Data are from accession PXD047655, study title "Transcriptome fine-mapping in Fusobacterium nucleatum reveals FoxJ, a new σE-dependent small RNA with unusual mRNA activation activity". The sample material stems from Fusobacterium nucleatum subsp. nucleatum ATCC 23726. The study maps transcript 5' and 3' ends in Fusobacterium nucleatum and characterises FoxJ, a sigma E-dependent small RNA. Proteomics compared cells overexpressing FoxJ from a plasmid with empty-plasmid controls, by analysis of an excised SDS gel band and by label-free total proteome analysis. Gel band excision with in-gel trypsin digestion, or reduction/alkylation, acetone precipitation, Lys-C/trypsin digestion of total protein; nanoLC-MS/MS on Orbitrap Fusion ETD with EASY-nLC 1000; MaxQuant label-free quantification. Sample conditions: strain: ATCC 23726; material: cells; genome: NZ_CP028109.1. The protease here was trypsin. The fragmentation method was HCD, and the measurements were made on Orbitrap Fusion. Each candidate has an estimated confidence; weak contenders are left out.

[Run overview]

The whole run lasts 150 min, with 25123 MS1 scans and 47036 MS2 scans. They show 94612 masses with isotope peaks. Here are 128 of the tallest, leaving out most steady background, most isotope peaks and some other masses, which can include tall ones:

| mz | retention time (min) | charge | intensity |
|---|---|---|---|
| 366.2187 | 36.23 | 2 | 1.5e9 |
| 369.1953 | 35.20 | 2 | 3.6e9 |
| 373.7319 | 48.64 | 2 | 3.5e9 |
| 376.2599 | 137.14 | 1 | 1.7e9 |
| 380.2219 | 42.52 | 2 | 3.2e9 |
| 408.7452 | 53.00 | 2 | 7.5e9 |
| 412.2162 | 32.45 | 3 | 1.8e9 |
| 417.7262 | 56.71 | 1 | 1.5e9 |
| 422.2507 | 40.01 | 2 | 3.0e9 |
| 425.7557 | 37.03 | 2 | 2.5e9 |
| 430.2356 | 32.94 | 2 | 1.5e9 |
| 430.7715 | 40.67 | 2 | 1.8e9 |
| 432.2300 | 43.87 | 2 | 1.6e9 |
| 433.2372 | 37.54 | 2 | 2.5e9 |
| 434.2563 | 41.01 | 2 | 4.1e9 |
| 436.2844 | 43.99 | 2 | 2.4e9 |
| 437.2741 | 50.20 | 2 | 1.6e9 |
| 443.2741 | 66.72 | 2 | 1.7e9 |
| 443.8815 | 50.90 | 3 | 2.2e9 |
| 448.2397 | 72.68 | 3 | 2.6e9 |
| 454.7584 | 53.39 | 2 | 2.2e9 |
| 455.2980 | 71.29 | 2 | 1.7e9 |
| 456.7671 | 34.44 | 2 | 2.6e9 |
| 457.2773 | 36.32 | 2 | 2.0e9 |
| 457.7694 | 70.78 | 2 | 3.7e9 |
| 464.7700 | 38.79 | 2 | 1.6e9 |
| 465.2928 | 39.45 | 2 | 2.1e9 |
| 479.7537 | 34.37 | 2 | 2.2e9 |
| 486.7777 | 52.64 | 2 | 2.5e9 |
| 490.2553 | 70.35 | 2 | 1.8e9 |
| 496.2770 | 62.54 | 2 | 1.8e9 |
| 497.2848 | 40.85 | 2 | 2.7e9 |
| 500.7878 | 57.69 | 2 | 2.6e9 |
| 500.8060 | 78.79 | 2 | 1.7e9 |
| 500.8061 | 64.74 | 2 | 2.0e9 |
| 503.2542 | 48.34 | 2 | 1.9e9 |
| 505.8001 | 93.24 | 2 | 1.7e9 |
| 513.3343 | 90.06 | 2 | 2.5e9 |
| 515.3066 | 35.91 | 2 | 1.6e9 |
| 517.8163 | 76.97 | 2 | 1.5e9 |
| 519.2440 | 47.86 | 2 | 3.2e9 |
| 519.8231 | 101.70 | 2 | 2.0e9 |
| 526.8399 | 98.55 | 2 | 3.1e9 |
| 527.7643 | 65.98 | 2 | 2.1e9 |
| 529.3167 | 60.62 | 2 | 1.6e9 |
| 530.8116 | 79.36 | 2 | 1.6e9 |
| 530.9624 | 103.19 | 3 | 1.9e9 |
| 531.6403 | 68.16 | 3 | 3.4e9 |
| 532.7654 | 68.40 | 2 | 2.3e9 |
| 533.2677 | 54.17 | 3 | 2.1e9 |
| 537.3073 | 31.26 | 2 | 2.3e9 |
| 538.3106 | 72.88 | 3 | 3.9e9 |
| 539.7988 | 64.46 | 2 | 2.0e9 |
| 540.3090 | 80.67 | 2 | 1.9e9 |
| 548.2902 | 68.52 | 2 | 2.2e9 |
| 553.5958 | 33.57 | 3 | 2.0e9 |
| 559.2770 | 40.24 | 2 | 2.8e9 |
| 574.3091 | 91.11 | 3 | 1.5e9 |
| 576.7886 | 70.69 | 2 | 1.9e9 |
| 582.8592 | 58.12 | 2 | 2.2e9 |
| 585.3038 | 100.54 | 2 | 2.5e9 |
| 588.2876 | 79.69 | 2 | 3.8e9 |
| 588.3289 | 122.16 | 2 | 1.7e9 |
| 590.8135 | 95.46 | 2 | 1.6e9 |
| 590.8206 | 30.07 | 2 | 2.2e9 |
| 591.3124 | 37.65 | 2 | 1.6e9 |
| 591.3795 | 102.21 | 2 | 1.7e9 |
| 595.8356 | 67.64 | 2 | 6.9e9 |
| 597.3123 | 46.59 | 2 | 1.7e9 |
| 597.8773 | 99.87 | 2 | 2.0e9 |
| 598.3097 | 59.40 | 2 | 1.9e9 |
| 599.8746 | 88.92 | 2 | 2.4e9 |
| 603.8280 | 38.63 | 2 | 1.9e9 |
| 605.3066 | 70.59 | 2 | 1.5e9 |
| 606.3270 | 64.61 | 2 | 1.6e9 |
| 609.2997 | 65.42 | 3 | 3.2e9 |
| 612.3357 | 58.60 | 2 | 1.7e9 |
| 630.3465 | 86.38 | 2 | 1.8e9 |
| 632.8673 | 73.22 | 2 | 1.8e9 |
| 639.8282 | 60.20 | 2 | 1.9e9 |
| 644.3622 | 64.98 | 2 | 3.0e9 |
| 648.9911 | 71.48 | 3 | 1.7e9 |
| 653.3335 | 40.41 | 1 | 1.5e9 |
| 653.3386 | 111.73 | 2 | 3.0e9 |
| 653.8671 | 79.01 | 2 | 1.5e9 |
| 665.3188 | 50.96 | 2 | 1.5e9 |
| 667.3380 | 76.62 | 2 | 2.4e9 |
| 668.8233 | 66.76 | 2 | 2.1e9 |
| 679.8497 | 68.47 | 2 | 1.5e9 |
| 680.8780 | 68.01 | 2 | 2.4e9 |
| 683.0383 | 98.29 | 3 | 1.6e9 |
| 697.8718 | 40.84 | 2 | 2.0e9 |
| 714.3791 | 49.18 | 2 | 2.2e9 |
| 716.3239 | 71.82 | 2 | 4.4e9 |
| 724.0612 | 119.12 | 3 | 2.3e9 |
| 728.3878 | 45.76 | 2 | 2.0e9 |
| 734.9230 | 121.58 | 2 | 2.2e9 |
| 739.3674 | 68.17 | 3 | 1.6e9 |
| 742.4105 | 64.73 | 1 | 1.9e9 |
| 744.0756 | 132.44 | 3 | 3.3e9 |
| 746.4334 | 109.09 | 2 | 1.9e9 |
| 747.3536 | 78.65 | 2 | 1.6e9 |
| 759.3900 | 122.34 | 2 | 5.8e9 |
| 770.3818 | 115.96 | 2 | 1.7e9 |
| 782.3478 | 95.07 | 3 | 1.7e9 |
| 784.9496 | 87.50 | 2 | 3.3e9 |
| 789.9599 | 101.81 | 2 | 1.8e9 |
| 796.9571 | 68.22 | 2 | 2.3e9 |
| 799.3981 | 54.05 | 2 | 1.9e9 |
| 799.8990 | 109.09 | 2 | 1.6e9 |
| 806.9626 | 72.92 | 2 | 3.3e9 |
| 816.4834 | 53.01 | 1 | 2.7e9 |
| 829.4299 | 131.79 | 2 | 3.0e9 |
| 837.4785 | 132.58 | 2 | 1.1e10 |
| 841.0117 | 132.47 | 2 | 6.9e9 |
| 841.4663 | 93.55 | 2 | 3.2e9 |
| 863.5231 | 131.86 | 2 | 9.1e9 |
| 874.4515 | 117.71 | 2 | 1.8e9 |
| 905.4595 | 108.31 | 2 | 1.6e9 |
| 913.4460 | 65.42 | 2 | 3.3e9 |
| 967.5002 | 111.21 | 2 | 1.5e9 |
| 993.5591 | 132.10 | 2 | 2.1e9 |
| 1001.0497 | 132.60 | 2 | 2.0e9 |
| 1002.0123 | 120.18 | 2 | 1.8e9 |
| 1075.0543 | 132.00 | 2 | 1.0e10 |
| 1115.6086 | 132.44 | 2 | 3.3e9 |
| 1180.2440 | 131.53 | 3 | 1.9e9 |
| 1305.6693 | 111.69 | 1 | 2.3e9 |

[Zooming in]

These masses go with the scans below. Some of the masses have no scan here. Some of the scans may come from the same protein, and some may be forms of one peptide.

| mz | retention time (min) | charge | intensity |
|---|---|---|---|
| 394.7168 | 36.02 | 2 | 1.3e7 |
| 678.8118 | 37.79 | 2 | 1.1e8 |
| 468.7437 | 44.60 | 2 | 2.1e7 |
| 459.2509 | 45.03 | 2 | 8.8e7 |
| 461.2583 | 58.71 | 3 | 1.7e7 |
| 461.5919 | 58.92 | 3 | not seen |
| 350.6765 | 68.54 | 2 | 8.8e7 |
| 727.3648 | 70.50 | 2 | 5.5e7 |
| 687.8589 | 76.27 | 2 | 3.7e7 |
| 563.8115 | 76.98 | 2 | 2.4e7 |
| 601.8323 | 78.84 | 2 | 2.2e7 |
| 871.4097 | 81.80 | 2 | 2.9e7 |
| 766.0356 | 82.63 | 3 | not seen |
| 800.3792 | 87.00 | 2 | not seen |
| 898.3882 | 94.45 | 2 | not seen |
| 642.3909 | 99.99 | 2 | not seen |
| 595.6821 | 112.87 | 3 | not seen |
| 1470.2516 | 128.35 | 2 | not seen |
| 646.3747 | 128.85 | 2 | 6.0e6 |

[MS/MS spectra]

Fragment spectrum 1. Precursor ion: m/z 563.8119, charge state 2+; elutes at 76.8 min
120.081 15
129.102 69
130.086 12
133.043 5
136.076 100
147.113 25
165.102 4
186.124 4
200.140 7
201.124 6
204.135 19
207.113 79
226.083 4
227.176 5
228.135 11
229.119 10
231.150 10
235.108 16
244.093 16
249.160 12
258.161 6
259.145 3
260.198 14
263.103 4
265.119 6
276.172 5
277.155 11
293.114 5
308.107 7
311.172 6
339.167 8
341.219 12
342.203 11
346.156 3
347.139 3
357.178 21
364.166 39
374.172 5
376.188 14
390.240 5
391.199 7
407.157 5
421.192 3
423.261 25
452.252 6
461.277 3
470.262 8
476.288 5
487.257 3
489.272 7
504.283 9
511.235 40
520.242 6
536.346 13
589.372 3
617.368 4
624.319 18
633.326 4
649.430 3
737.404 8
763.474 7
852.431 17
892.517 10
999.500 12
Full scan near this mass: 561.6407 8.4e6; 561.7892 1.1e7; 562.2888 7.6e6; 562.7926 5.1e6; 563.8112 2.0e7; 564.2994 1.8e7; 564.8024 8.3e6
What each peak is: 147.11 = y1 +K | 260.20 = y2 +I | 423.26 = y3 +Y | 536.35 = y4 +I | 649.43 = y5 +I | 763.47 = y6 +N | 892.52 = y7 +E | 235.11 = b2 +AY | 129.10 = y1-H2O | 130.09 = y1-NH3 | 207.11 = a2 | 339.17 = ENI-H2O internal | 341.22 = NII internal | 357.18 = ENI internal | 390.24 = IIY internal | 407.16 = YEN internal | 470.26 = ENII internal | 520.24 = YENI internal | 136.08 = immonium Y
Possible identities:
1. AYENIIYIK, near certain, 99%
Source protein: BD-FAE-like domain-containing protein (HMPREF0397_0259, D5RAM4)
Probable co-eluting peptide: KFDIIFC[Carbamidomethyl]GK, 2+, precursor 564.30. Ions: 204.14 = y2 | 276.17 = b2 | 364.17 = y3 | 391.20 = b3 | 504.28 = b4 | 511.24 = y4 | 617.37 = b5 | 624.32 = y5 | 737.40 = y6 | 852.43 = y7 | 999.50 = y8

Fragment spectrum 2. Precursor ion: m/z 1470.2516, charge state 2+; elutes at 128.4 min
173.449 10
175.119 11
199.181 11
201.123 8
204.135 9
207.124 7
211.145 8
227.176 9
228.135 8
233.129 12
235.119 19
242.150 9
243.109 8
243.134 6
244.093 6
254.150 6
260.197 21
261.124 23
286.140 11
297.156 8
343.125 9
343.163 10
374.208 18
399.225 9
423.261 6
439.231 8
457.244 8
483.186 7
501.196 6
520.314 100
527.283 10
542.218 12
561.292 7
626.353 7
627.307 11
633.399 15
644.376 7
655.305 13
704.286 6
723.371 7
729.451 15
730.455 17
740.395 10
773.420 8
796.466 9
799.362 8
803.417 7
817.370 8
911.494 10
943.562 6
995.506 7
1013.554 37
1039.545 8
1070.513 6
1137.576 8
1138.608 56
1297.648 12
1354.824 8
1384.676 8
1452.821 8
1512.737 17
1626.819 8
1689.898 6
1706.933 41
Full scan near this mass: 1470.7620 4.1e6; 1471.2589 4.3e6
What each peak is: 260.20 = y2 +LK | 423.26 = y3 +Y | 520.31 = y4 +P | 633.40 = y5 +L | 796.47 = y6 +Y | 911.49 = y7 +D | 1039.55 = y8 +Q | 1297.65 = y11 +GNS | 1384.68 = y12 +S | 1512.74 = y14 +GA | 227.18 = b2 +II | 199.18 = a2 | 242.15 = GAL internal | 374.21 = YLP internal
Possible identities:
1. IISN[Deamidated]GTSAGGALSALLGASGNSQDYLPYLK, very likely, 90%
Source protein: BD-FAE-like domain-containing protein (HMPREF0397_0259, D5RAM4)

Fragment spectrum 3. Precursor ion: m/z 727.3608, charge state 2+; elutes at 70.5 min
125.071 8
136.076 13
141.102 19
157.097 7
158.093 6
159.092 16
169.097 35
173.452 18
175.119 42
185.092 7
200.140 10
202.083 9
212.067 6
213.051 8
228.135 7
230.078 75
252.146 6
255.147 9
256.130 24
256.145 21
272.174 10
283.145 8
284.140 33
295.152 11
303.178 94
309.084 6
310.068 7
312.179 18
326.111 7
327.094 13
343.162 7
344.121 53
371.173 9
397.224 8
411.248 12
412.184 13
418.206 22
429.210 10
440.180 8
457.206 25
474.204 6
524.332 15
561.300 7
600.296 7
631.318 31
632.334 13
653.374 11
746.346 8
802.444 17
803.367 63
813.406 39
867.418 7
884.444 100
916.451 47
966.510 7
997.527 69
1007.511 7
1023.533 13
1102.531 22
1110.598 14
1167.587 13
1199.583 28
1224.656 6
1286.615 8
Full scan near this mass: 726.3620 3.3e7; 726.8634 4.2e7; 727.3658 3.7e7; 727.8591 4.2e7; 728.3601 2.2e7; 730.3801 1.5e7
What each peak is: 175.12 = y1 +R | 312.18 = y2 +H | 411.25 = y3 +V | 524.33 = y4 +I | 653.37 = y5 +E | 813.41 = y6 +C[Carbamidomethyl] | 884.44 = y7 +A | 997.53 = y8 +L | 1224.66 = y10 +NL | 230.08 = b2 +ND | 344.12 = b3 +N | 457.21 = b4 +L | 158.09 = y1-NH3 | 295.15 = y2-NH3 | 867.42 = y7-NH3 | 212.07 = b2-H2O | 213.05 = b2-NH3 | 326.11 = b3-H2O | 327.09 = b3-NH3 | 440.18 = b4-NH3 | 202.08 = a2 | 429.21 = a4 | 200.14 = NL-CO internal | 228.14 = NL internal | 343.16 = DNL internal | 474.20 = LAC[Carbamidomethyl]E internal
Possible identities:
1. NDNLLAC[Carbamidomethyl]EIVHR, very likely, 90%
Source protein: Heavy metal translocating P-type ATPase (HMPREF0397_1123, D5RD38)

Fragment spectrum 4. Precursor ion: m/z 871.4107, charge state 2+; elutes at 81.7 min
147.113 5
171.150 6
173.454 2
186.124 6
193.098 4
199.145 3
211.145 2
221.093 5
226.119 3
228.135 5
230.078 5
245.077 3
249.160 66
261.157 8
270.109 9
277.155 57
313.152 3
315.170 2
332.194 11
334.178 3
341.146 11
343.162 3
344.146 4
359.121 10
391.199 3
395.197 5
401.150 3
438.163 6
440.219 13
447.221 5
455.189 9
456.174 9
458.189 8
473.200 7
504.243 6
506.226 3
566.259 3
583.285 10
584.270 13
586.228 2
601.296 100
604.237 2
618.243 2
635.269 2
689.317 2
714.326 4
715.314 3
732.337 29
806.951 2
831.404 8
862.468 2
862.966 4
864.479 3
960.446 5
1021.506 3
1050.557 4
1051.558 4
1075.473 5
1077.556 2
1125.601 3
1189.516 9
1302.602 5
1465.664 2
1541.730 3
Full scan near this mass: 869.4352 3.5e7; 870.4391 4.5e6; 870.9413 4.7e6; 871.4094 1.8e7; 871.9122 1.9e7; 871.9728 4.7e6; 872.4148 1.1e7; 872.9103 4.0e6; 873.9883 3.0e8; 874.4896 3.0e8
What each peak is: 147.11 = y1 +K | 261.16 = y2 +N | 332.19 = y3 +A | 447.22 = y4 +D | 504.24 = y5 +G | 601.30 = y6 +P | 732.34 = y7 +M | 831.40 = y8 +V | 960.45 = y9 +E | 1075.47 = y10 +D | 1189.52 = y11 +N | 1302.60 = y12 +L | 1465.66 = y13 +Y | 277.16 = b2 +YL | 440.22 = b3 +Y | 315.17 = y3-NH3 | 583.29 = y6-H2O | 584.27 = y6-NH3 | 714.33 = y7-H2O | 715.31 = y7-NH3 | 249.16 = a2 | 228.14 = LN internal | 230.08 = ND internal | 245.08 = DE internal | 270.11 = PGD internal | 341.15 = PGDA internal | 343.16 = LND internal | 344.15 = DEV internal | 359.12 = NDE internal | 391.20 = YLN internal | 401.15 = MPGD internal | 455.19 = PGDAN internal | 458.19 = NDEV internal | 506.23 = YLND internal
Possible identities:
1. YLYLNDEVMPGDANK, near certain, 99%
Source protein: BD-FAE-like domain-containing protein (HMPREF0397_0259, D5RAM4)

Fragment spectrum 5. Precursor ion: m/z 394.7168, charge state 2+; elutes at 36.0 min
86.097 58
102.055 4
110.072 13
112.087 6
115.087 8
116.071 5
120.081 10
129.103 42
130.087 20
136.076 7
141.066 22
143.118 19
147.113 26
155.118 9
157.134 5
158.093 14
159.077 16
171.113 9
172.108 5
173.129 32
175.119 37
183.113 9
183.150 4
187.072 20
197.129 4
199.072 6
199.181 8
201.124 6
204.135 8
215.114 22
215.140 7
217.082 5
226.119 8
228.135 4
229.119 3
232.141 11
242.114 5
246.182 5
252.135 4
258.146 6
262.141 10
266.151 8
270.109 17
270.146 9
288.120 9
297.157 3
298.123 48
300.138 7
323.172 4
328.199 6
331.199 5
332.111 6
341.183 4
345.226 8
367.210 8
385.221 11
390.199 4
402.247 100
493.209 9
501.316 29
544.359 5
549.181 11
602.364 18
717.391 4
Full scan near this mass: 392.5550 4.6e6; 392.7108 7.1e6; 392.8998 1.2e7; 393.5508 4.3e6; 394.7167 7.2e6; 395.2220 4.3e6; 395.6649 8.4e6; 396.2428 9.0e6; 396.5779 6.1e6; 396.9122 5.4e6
What each peak is: 175.12 = y1 +R | 232.14 = y2 +G | 345.23 = y3 +L | 402.25 = y4 +G | 501.32 = y5 +V | 602.36 = y6 +T | 717.39 = y7 +D | 187.07 = b2 +AD | 288.12 = b3 +T | 158.09 = y1-NH3 | 215.11 = y2-NH3 | 328.20 = y3-NH3 | 385.22 = y4-NH3 | 270.11 = b3-H2O | 159.08 = a2 | 143.12 = GL-CO internal | 171.11 = GL internal | 173.13 = TV-CO internal | 183.11 = TV-H2O internal | 199.07 = DT-H2O internal | 201.12 = TV internal | 217.08 = DT internal | 228.14 = GLG internal | 258.15 = TVG internal | 86.10 = immonium L/I | 112.09 = immonium R-NH3
Possible identities:
1. ADTVGLGR, near certain, 99%
Source protein: BD-FAE-like domain-containing protein (HMPREF0397_0259, D5RAM4)

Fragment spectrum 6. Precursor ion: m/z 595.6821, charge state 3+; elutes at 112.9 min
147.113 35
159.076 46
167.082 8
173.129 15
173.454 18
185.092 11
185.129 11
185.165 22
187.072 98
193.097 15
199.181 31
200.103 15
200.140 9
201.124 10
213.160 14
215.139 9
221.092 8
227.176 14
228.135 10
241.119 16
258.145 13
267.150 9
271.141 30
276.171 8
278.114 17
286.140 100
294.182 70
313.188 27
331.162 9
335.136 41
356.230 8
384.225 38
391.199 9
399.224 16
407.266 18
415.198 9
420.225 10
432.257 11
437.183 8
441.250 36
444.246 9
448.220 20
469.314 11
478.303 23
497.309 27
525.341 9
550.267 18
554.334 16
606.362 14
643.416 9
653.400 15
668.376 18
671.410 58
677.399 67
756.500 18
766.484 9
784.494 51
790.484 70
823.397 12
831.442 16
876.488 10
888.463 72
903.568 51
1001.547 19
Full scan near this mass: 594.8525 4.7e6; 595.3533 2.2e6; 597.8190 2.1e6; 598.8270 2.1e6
What each peak is: 147.11 = y1 +K | 294.18 = y2 +F | 441.25 = y3 +F | 554.33 = y4 +L | 668.38 = y5 +N | 831.44 = y6 +Y | 888.46 = y7 +G | 1001.55 = y8 +L | 671.41 = b7 | 784.49 = b8 +L | 276.17 = y2-H2O | 525.34 = b5-H2O | 653.40 = b7-H2O | 766.48 = b8-H2O | 643.42 = a7 | 756.50 = a8 | 331.16 = TTAG internal | 335.14 = GYN internal | 391.20 = YNL internal | 448.22 = LGYN internal
Possible identities:
1. KIVTTAGLLGYNLFFK, near certain, 99%
Source protein: Heavy metal translocating P-type ATPase (HMPREF0397_1123, D5RD38)

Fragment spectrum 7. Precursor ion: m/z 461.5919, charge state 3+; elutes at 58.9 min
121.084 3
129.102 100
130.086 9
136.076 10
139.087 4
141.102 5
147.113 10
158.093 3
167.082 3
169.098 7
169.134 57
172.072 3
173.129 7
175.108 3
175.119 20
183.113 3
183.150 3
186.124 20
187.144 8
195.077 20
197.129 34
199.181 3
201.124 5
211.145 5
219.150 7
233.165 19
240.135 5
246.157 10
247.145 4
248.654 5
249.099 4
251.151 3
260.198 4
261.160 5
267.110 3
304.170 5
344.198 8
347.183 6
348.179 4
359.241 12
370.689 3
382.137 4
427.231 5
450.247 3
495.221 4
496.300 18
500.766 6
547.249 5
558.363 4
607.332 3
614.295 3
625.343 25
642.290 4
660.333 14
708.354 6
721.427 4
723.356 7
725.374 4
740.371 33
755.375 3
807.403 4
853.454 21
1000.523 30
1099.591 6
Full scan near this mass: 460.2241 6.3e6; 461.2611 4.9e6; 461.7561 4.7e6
What each peak is: 175.12 = y1 +R | 246.16 = y2 +A | 359.24 = y3 +L | 496.30 = y4 +H | 248.65 = y4^2 | 625.34 = y5 +E | 740.37 = y6 +D | 370.69 = y6^2 | 853.45 = y7 +L | 427.23 = y7^2 | 1000.52 = y8 +F | 500.77 = y8^2 | 1099.59 = y9 +V | 186.12 = b2 +GK | 158.09 = y1-NH3 | 607.33 = y5-H2O | 304.17 = y5-H2O^2 | 169.10 = b2-NH3 | 183.11 = b4-NH3^2 | 344.20 = PVF internal | 382.14 = DEH internal | 495.22 = LDEH internal
Possible identities:
1. GKPVFLDEHLAR isolated at M+1, near certain, 99%
Source protein: Aminotransferase, class IV (ilvE, D5RFM1)

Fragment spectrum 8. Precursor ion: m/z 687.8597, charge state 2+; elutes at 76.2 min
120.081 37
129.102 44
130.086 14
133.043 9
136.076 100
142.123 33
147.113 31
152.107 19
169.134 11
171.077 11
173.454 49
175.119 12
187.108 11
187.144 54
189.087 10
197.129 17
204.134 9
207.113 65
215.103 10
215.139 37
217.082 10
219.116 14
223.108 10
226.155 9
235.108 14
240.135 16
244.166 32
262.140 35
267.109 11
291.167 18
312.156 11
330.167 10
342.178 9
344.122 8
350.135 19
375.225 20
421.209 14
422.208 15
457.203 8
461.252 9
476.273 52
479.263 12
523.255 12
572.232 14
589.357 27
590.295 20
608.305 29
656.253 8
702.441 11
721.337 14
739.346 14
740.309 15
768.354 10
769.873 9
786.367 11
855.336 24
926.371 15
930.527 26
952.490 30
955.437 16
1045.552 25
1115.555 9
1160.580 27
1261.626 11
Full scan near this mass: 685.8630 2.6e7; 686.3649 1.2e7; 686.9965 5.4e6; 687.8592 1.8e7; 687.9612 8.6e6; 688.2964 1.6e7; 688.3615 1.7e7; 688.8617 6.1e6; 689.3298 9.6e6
What each peak is: 147.11 = y1 +K | 262.14 = y2 +D | 375.23 = y3 +L | 476.27 = y4 +T | 589.36 = y5 +L | 702.44 = y6 +L | 930.53 = y9 +GGN | 1045.55 = y10 +D | 1160.58 = y11 +D | 1261.63 = y12 +T | 215.14 = b2 +LT | 330.17 = b3 +D | 786.37 = b8 | 129.10 = y1-H2O | 130.09 = y1-NH3 | 197.13 = b2-H2O | 312.16 = b3-H2O | 656.25 = b7-NH3 | 768.35 = b8-H2O | 187.14 = a2 | 342.18 = GGNL internal | 344.12 = DGGN internal
Possible identities:
1. LTDDGGNLLTLDK, near certain, 99%
Source protein: BD-FAE-like domain-containing protein (HMPREF0397_0259, D5RAM4)
Probable co-eluting peptide: EIVHEMFSYADGC[Carbamidomethyl]TMSGK, 3+, precursor 687.96. Ions: 204.13 = y2 | 291.17 = y3 | 422.21 = y4 | 479.26 = b4 | 523.26 = y5 | 608.31 = b5 | 739.35 = b6 | 740.31 = y7 | 855.34 = y8 | 926.37 = y9

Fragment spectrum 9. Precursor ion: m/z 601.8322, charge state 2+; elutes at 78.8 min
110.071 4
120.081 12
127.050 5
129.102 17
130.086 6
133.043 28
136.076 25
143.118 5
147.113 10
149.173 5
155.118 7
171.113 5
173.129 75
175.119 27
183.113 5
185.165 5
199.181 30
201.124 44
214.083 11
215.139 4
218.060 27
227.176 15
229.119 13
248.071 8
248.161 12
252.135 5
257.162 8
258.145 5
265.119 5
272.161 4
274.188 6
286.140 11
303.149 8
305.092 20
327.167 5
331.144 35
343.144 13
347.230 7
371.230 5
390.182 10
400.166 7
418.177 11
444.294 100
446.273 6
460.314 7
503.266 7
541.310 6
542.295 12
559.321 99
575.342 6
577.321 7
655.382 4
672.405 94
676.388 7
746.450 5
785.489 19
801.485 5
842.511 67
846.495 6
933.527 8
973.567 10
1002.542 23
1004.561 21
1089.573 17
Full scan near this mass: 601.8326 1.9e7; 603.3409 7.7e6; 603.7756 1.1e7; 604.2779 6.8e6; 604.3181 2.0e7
What each peak is: 175.12 = y1 +R | 274.19 = y2 +V | 444.29 = y4 +GI | 559.32 = y5 +N[Deamidated] | 672.41 = y6 +L | 785.49 = y7 +L | 842.51 = y8 +G | 1002.54 = y9 +C[Carbamidomethyl] | 1089.57 = y10 +S | 201.12 = b2 +LS | 418.18 = b4 +C[Carbamidomethyl]G | 257.16 = y2-NH3 | 542.30 = y5-NH3 | 655.38 = y6-NH3 | 183.11 = b2-H2O | 343.14 = b3-H2O | 400.17 = b4-H2O | 173.13 = a2 | 390.18 = a4 | 143.12 = GL-CO internal | 171.11 = GL internal | 199.18 = LL-CO internal | 218.06 = C[Carbamidomethyl]G internal | 227.18 = LL internal | 229.12 = LN[Deamidated] internal | 248.07 = SC[Carbamidomethyl] internal | 286.14 = LN[Deamidated]G internal | 305.09 = SC[Carbamidomethyl]G internal | 331.14 = C[Carbamidomethyl]GL internal | 133.04 = immonium C(cam)
Possible identities:
1. LSC[Carbamidomethyl]GLLN[Deamidated]GIVR, near certain, 99%
Source protein: Aminotransferase, class IV (ilvE, D5RFM1)

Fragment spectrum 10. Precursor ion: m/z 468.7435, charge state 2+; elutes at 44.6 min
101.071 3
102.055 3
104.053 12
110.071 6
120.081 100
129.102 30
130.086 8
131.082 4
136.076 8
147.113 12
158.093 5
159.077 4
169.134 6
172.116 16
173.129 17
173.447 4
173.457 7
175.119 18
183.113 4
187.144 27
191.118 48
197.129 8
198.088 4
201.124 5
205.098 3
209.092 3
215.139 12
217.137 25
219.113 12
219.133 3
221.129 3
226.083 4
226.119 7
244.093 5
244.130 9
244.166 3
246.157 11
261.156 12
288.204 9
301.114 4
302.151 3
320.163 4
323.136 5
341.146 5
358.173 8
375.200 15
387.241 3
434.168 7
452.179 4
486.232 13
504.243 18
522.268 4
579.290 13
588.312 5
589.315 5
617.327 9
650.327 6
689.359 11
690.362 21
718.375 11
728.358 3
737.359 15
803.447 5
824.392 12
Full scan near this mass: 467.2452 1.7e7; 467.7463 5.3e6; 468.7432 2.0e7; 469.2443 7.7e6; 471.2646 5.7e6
What each peak is: 147.11 = y1 +K | 261.16 = y2 +N | 375.20 = y3 +N | 504.24 = y4 +E | 617.33 = y5 +I | 718.38 = y6 +T | 219.11 = b2 +AF | 320.16 = b3 +T | 129.10 = y1-H2O | 130.09 = y1-NH3 | 244.13 = y2-NH3 | 358.17 = y3-NH3 | 486.23 = y4-H2O | 302.15 = b3-H2O | 191.12 = a2 | 187.14 = TI-CO internal | 197.13 = TI-H2O internal | 215.14 = TI internal | 226.08 = EN-H2O internal | 244.09 = EN internal | 102.06 = immonium E | 120.08 = immonium F
Possible identities:
1. AFTIENNK, near certain, 99%
Source protein: BD-FAE-like domain-containing protein (HMPREF0397_0259, D5RAM4)
Probable co-eluting peptide: LSSAGFEAR, 2+, precursor 469.24. Ions: 175.12 = y1 | 201.12 = b2 | 246.16 = y2 | 522.27 = y4 | 579.29 = y5 | 650.33 = y6 | 737.36 = y7 | 824.39 = y8

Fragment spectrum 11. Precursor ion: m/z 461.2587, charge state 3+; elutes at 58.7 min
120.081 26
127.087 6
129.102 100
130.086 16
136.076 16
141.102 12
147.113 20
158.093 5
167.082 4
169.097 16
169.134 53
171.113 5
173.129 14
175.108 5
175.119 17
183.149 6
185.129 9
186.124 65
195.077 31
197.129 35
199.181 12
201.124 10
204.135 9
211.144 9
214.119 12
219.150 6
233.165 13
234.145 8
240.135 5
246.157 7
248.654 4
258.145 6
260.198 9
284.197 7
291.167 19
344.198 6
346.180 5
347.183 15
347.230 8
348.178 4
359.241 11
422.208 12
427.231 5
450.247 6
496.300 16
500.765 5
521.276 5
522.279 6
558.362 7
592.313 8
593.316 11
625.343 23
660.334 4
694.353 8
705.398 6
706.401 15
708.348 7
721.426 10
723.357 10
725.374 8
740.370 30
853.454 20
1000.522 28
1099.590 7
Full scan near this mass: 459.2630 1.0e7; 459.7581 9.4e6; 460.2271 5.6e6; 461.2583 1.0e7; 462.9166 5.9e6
What each peak is: 175.12 = y1 +R | 246.16 = y2 +A | 359.24 = y3 +L | 496.30 = y4 +H | 248.65 = y4^2 | 625.34 = y5 +E | 740.37 = y6 +D | 853.45 = y7 +L | 427.23 = y7^2 | 1000.52 = y8 +F | 500.77 = y8^2 | 1099.59 = y9 +V | 186.12 = b2 +GK | 158.09 = y1-NH3 | 169.10 = b2-NH3 | 344.20 = PVF internal | 120.08 = immonium F
Possible identities:
1. GKPVFLDEHLAR, near certain, 99%
Source protein: Aminotransferase, class IV (ilvE, D5RFM1)
Probable co-eluting peptide: NVIAVMSGK, 2+, precursor 459.76. Ions: 147.11 = y1 | 204.14 = y2 | 214.12 = b2 | 291.17 = y3 | 422.21 = y4 | 521.28 = y5 | 592.31 = y6 | 705.40 = y7

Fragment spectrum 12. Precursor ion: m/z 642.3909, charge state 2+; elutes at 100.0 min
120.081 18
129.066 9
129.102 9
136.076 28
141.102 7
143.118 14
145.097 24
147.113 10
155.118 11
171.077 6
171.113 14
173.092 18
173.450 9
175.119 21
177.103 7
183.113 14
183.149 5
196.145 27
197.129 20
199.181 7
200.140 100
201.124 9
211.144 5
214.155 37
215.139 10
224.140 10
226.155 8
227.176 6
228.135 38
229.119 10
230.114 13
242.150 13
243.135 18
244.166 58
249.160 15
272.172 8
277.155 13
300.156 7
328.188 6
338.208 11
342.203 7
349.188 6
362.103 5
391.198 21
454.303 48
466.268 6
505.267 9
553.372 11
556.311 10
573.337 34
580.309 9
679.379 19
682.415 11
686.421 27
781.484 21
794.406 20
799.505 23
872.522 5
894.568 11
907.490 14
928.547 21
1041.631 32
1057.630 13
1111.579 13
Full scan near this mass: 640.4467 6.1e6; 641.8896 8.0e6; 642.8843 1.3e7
What each peak is: 175.12 = y1 +R | 573.34 = y5 | 686.42 = y6 +L | 799.51 = y7 +I | 928.55 = y8 +E | 1041.63 = y9 +L | 242.15 = b2 +QI | 556.31 = y5-NH3 | 224.14 = b2-H2O | 338.21 = b3-NH3 | 466.27 = b4-H2O | 214.16 = a2
Possible identities:
1. QILEILPTSLR isolated at M+1, very likely, 90%
Source protein: Membrane protein (tctA, D5RCY5)
Probable co-eluting peptide: NIYLVEVPLPK, 2+, precursor 642.88. Ions: 147.11 = y1 | 228.14 = b2 | 244.17 = y2 | 391.20 = b3 | 454.30 = y4 | 553.37 = y5 | 682.42 = y6 | 781.48 = y7 | 894.57 = y8 | 1057.63 = y9

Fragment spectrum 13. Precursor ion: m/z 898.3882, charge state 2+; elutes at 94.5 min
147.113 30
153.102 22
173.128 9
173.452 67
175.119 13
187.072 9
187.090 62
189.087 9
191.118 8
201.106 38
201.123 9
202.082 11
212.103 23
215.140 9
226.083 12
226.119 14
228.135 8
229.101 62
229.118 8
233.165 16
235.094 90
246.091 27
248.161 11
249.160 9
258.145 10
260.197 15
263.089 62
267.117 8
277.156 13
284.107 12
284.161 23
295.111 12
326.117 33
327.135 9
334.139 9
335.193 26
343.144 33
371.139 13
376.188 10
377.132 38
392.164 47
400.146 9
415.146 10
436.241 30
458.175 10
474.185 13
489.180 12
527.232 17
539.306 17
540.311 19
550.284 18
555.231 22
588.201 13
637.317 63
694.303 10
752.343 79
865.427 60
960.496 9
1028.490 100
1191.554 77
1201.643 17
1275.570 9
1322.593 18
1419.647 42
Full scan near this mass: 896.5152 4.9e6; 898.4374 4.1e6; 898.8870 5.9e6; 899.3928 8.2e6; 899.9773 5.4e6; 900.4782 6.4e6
What each peak is: 147.11 = y1 +K | 248.16 = y2 +T | 335.19 = y3 +S | 436.24 = y4 +T | 550.28 = y5 +N | 637.32 = y6 +S | 752.34 = y7 +D | 865.43 = y8 +I | 1028.49 = y9 +Y | 1191.55 = y10 +Y | 1322.59 = y11 +M | 1419.65 = y12 +P | 263.09 = b2 +MM | 377.13 = b3 +N | 474.19 = b4 +P | 588.20 = b5-NH3 | 235.09 = a2 | 189.09 = TS internal | 201.11 = PM-CO internal | 201.12 = ID-CO internal | 202.08 = SN internal | 212.10 = NP internal | 229.10 = PM internal | 229.12 = ID internal | 246.09 = MN internal | 249.16 = YI-CO internal | 267.12 = MY-CO internal | 277.16 = YI internal | 295.11 = MY internal | 327.14 = YY internal | 343.14 = MNP internal | 392.16 = PMY internal | 458.18 = MYY internal | 555.23 = PMYY internal
Possible identities:
1. MMNPMYYIDSNTSTK, near certain, 99%
Source protein: BD-FAE-like domain-containing protein (HMPREF0397_0259, D5RAM4)

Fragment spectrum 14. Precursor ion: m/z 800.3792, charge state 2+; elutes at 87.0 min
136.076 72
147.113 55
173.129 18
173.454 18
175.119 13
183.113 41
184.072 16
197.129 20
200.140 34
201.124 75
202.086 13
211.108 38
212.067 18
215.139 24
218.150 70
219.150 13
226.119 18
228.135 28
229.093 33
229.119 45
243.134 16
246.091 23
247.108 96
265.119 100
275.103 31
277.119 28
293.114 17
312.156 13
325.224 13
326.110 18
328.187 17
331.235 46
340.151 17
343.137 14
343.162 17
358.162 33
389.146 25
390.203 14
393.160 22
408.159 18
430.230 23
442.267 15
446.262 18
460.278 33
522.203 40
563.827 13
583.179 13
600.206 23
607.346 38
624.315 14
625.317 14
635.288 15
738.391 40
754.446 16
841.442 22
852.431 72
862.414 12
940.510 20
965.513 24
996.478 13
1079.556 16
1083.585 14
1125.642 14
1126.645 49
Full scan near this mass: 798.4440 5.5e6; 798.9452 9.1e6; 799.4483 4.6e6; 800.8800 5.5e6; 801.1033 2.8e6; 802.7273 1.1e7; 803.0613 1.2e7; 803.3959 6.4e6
What each peak is: 147.11 = y1 +K | 218.15 = y2 +A | 331.24 = y3 +I | 460.28 = y4 +E | 607.35 = y5 +F | 738.39 = y6 +M | 852.43 = y7 +N | 965.51 = y8 +I | 1079.56 = y9 +N | 293.11 = b2 +EY | 200.14 = y2-H2O | 201.12 = y2-NH3 | 442.27 = y4-H2O | 275.10 = b2-H2O | 389.15 = b3-H2O | 265.12 = a2 | 215.14 = EI-CO internal | 228.14 = NI internal | 229.09 = NN internal | 243.13 = EI internal | 246.09 = NM internal | 277.12 = FE internal | 343.14 = NNN internal | 390.20 = FEI internal | 393.16 = NMF internal | 408.16 = MFE internal | 522.20 = NMFE internal | 136.08 = immonium Y
Possible identities:
1. EYNNNINMFEIAK, near certain, 99%
Source protein: Threonine--tRNA ligase (thrS, D5RAL9)

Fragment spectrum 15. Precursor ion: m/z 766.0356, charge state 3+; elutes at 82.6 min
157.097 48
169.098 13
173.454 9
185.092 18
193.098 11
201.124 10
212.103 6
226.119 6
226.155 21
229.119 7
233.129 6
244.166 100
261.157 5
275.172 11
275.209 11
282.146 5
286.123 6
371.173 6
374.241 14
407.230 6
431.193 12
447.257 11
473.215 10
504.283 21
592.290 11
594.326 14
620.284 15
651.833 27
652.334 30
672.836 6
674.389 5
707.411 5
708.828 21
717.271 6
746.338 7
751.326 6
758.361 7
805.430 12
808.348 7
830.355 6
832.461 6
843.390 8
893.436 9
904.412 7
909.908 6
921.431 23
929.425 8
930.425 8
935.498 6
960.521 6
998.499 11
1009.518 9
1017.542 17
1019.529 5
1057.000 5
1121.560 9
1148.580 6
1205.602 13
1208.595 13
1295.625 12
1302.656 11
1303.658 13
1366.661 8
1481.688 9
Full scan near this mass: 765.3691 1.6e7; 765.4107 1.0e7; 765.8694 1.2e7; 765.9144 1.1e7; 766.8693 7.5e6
What each peak is: 275.21 = y2 +KK | 447.26 = y4 +GD | 594.33 = y5 +F | 707.41 = y6 +L | 935.50 = y8 +NN | 1121.56 = y10 +GE | 1208.60 = y11 +S | 1295.63 = y12 +S | 1366.66 = y13 +A | 1481.69 = y14 +D | 185.09 = b2 +SP | 282.15 = b3 +P | 930.43 = b9 | 157.10 = a2 | 431.19 = PAFD internal
Possible identities:
1. SPPAFDSLDASSGENNLFGDKK, very likely, 90%
Source protein: BD-FAE-like domain-containing protein (HMPREF0397_0259, D5RAM4)

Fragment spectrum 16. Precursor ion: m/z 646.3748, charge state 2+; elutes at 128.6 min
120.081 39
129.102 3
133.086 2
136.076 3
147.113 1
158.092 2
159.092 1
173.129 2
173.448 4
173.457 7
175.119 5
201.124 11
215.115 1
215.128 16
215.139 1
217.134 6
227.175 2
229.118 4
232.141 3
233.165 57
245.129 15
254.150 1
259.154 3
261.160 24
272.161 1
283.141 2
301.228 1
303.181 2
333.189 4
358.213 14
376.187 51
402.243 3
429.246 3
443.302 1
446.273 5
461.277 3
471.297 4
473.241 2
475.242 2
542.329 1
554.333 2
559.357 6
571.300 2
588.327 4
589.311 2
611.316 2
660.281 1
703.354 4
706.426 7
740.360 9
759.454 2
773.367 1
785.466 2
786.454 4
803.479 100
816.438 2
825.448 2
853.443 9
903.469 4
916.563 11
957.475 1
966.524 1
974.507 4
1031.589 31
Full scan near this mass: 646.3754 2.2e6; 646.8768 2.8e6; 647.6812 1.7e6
What each peak is: 175.12 = y1 +R | 232.14 = y2 +G | 333.19 = y3 +T | 446.27 = y4 +L | 559.36 = y5 +I | 706.43 = y6 +F | 803.48 = y7 +P | 402.24 = y7^2 | 916.56 = y8 +I | 1031.59 = y9 +D | 261.16 = b2 +FI | 376.19 = b3 +D | 158.09 = y1-NH3 | 215.12 = y2-NH3 | 429.25 = y4-NH3 | 542.33 = y5-NH3 | 785.47 = y7-H2O | 786.45 = y7-NH3 | 233.17 = a2 | 201.12 = ID-CO internal | 215.14 = LT internal | 217.13 = PF-CO internal | 227.18 = IL internal | 229.12 = ID internal | 245.13 = PF internal | 254.15 = LTG-H2O internal | 272.16 = LTG internal | 358.21 = IPF internal | 471.30 = IPFI internal | 473.24 = DIPF internal | 120.08 = immonium F
Possible identities:
1. FIDIPFILTGR, near certain, 99%
Source protein: O-antigen ligase domain-containing protein (HMPREF0397_1950, D5RFG5)

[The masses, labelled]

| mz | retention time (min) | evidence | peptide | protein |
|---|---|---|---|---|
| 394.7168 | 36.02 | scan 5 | ADTVGLGR | BD-FAE-like domain-containing protein (D5RAM4) |
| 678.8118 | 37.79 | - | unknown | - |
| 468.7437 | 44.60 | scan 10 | AFTIENNK | BD-FAE-like domain-containing protein (D5RAM4) |
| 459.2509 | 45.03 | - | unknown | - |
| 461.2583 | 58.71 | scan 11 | GKPVFLDEHLAR | ilvE |
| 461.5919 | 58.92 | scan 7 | GKPVFLDEHLAR isolated at M+1 | ilvE |
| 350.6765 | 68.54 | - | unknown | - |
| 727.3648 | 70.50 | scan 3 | NDNLLAC[Carbamidomethyl]EIVHR | Heavy metal translocating P-type ATPase (D5RD38) |
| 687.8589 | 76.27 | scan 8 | LTDDGGNLLTLDK | BD-FAE-like domain-containing protein (D5RAM4) |
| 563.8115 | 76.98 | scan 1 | AYENIIYIK | BD-FAE-like domain-containing protein (D5RAM4) |
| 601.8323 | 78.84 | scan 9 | LSC[Carbamidomethyl]GLLN[Deamidated]GIVR | ilvE |
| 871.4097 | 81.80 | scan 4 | YLYLNDEVMPGDANK | BD-FAE-like domain-containing protein (D5RAM4) |
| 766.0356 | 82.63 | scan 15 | SPPAFDSLDASSGENNLFGDKK | BD-FAE-like domain-containing protein (D5RAM4) |
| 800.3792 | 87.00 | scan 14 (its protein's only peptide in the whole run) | EYNNNINMFEIAK | thrS (rests on one peptide) |
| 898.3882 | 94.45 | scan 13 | MMNPMYYIDSNTSTK | BD-FAE-like domain-containing protein (D5RAM4) |
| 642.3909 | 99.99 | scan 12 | QILEILPTSLR isolated at M+1 | tctA |
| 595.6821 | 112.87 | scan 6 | KIVTTAGLLGYNLFFK | Heavy metal translocating P-type ATPase (D5RD38) |
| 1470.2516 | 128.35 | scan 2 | IISN[Deamidated]GTSAGGALSALLGASGNSQDYLPYLK | BD-FAE-like domain-containing protein (D5RAM4) |
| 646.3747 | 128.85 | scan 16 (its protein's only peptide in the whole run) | FIDIPFILTGR | O-antigen ligase domain-containing protein (D5RFG5) (rests on one peptide) |

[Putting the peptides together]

- Scans 1, 2, 4, 5, 8, 10, 13 and 15: 8 peptides of BD-FAE-like domain-containing protein (HMPREF0397_0259, D5RAM4). These scans cover residues 56-64, 112-119, 170-214, 306-318, 352-359, 377-398 and 445-459 of its 521 residues.
- Scans 3 and 6: 2 peptides of Heavy metal translocating P-type ATPase (HMPREF0397_1123, D5RD38). These scans cover residues 3-14 and 117-132 of its 735 residues.
- Scans 7, 9 and 11: 2 peptides of Aminotransferase, class IV (ilvE, D5RFM1). These scans cover residues 24-35 and 169-179 of its 249 residues.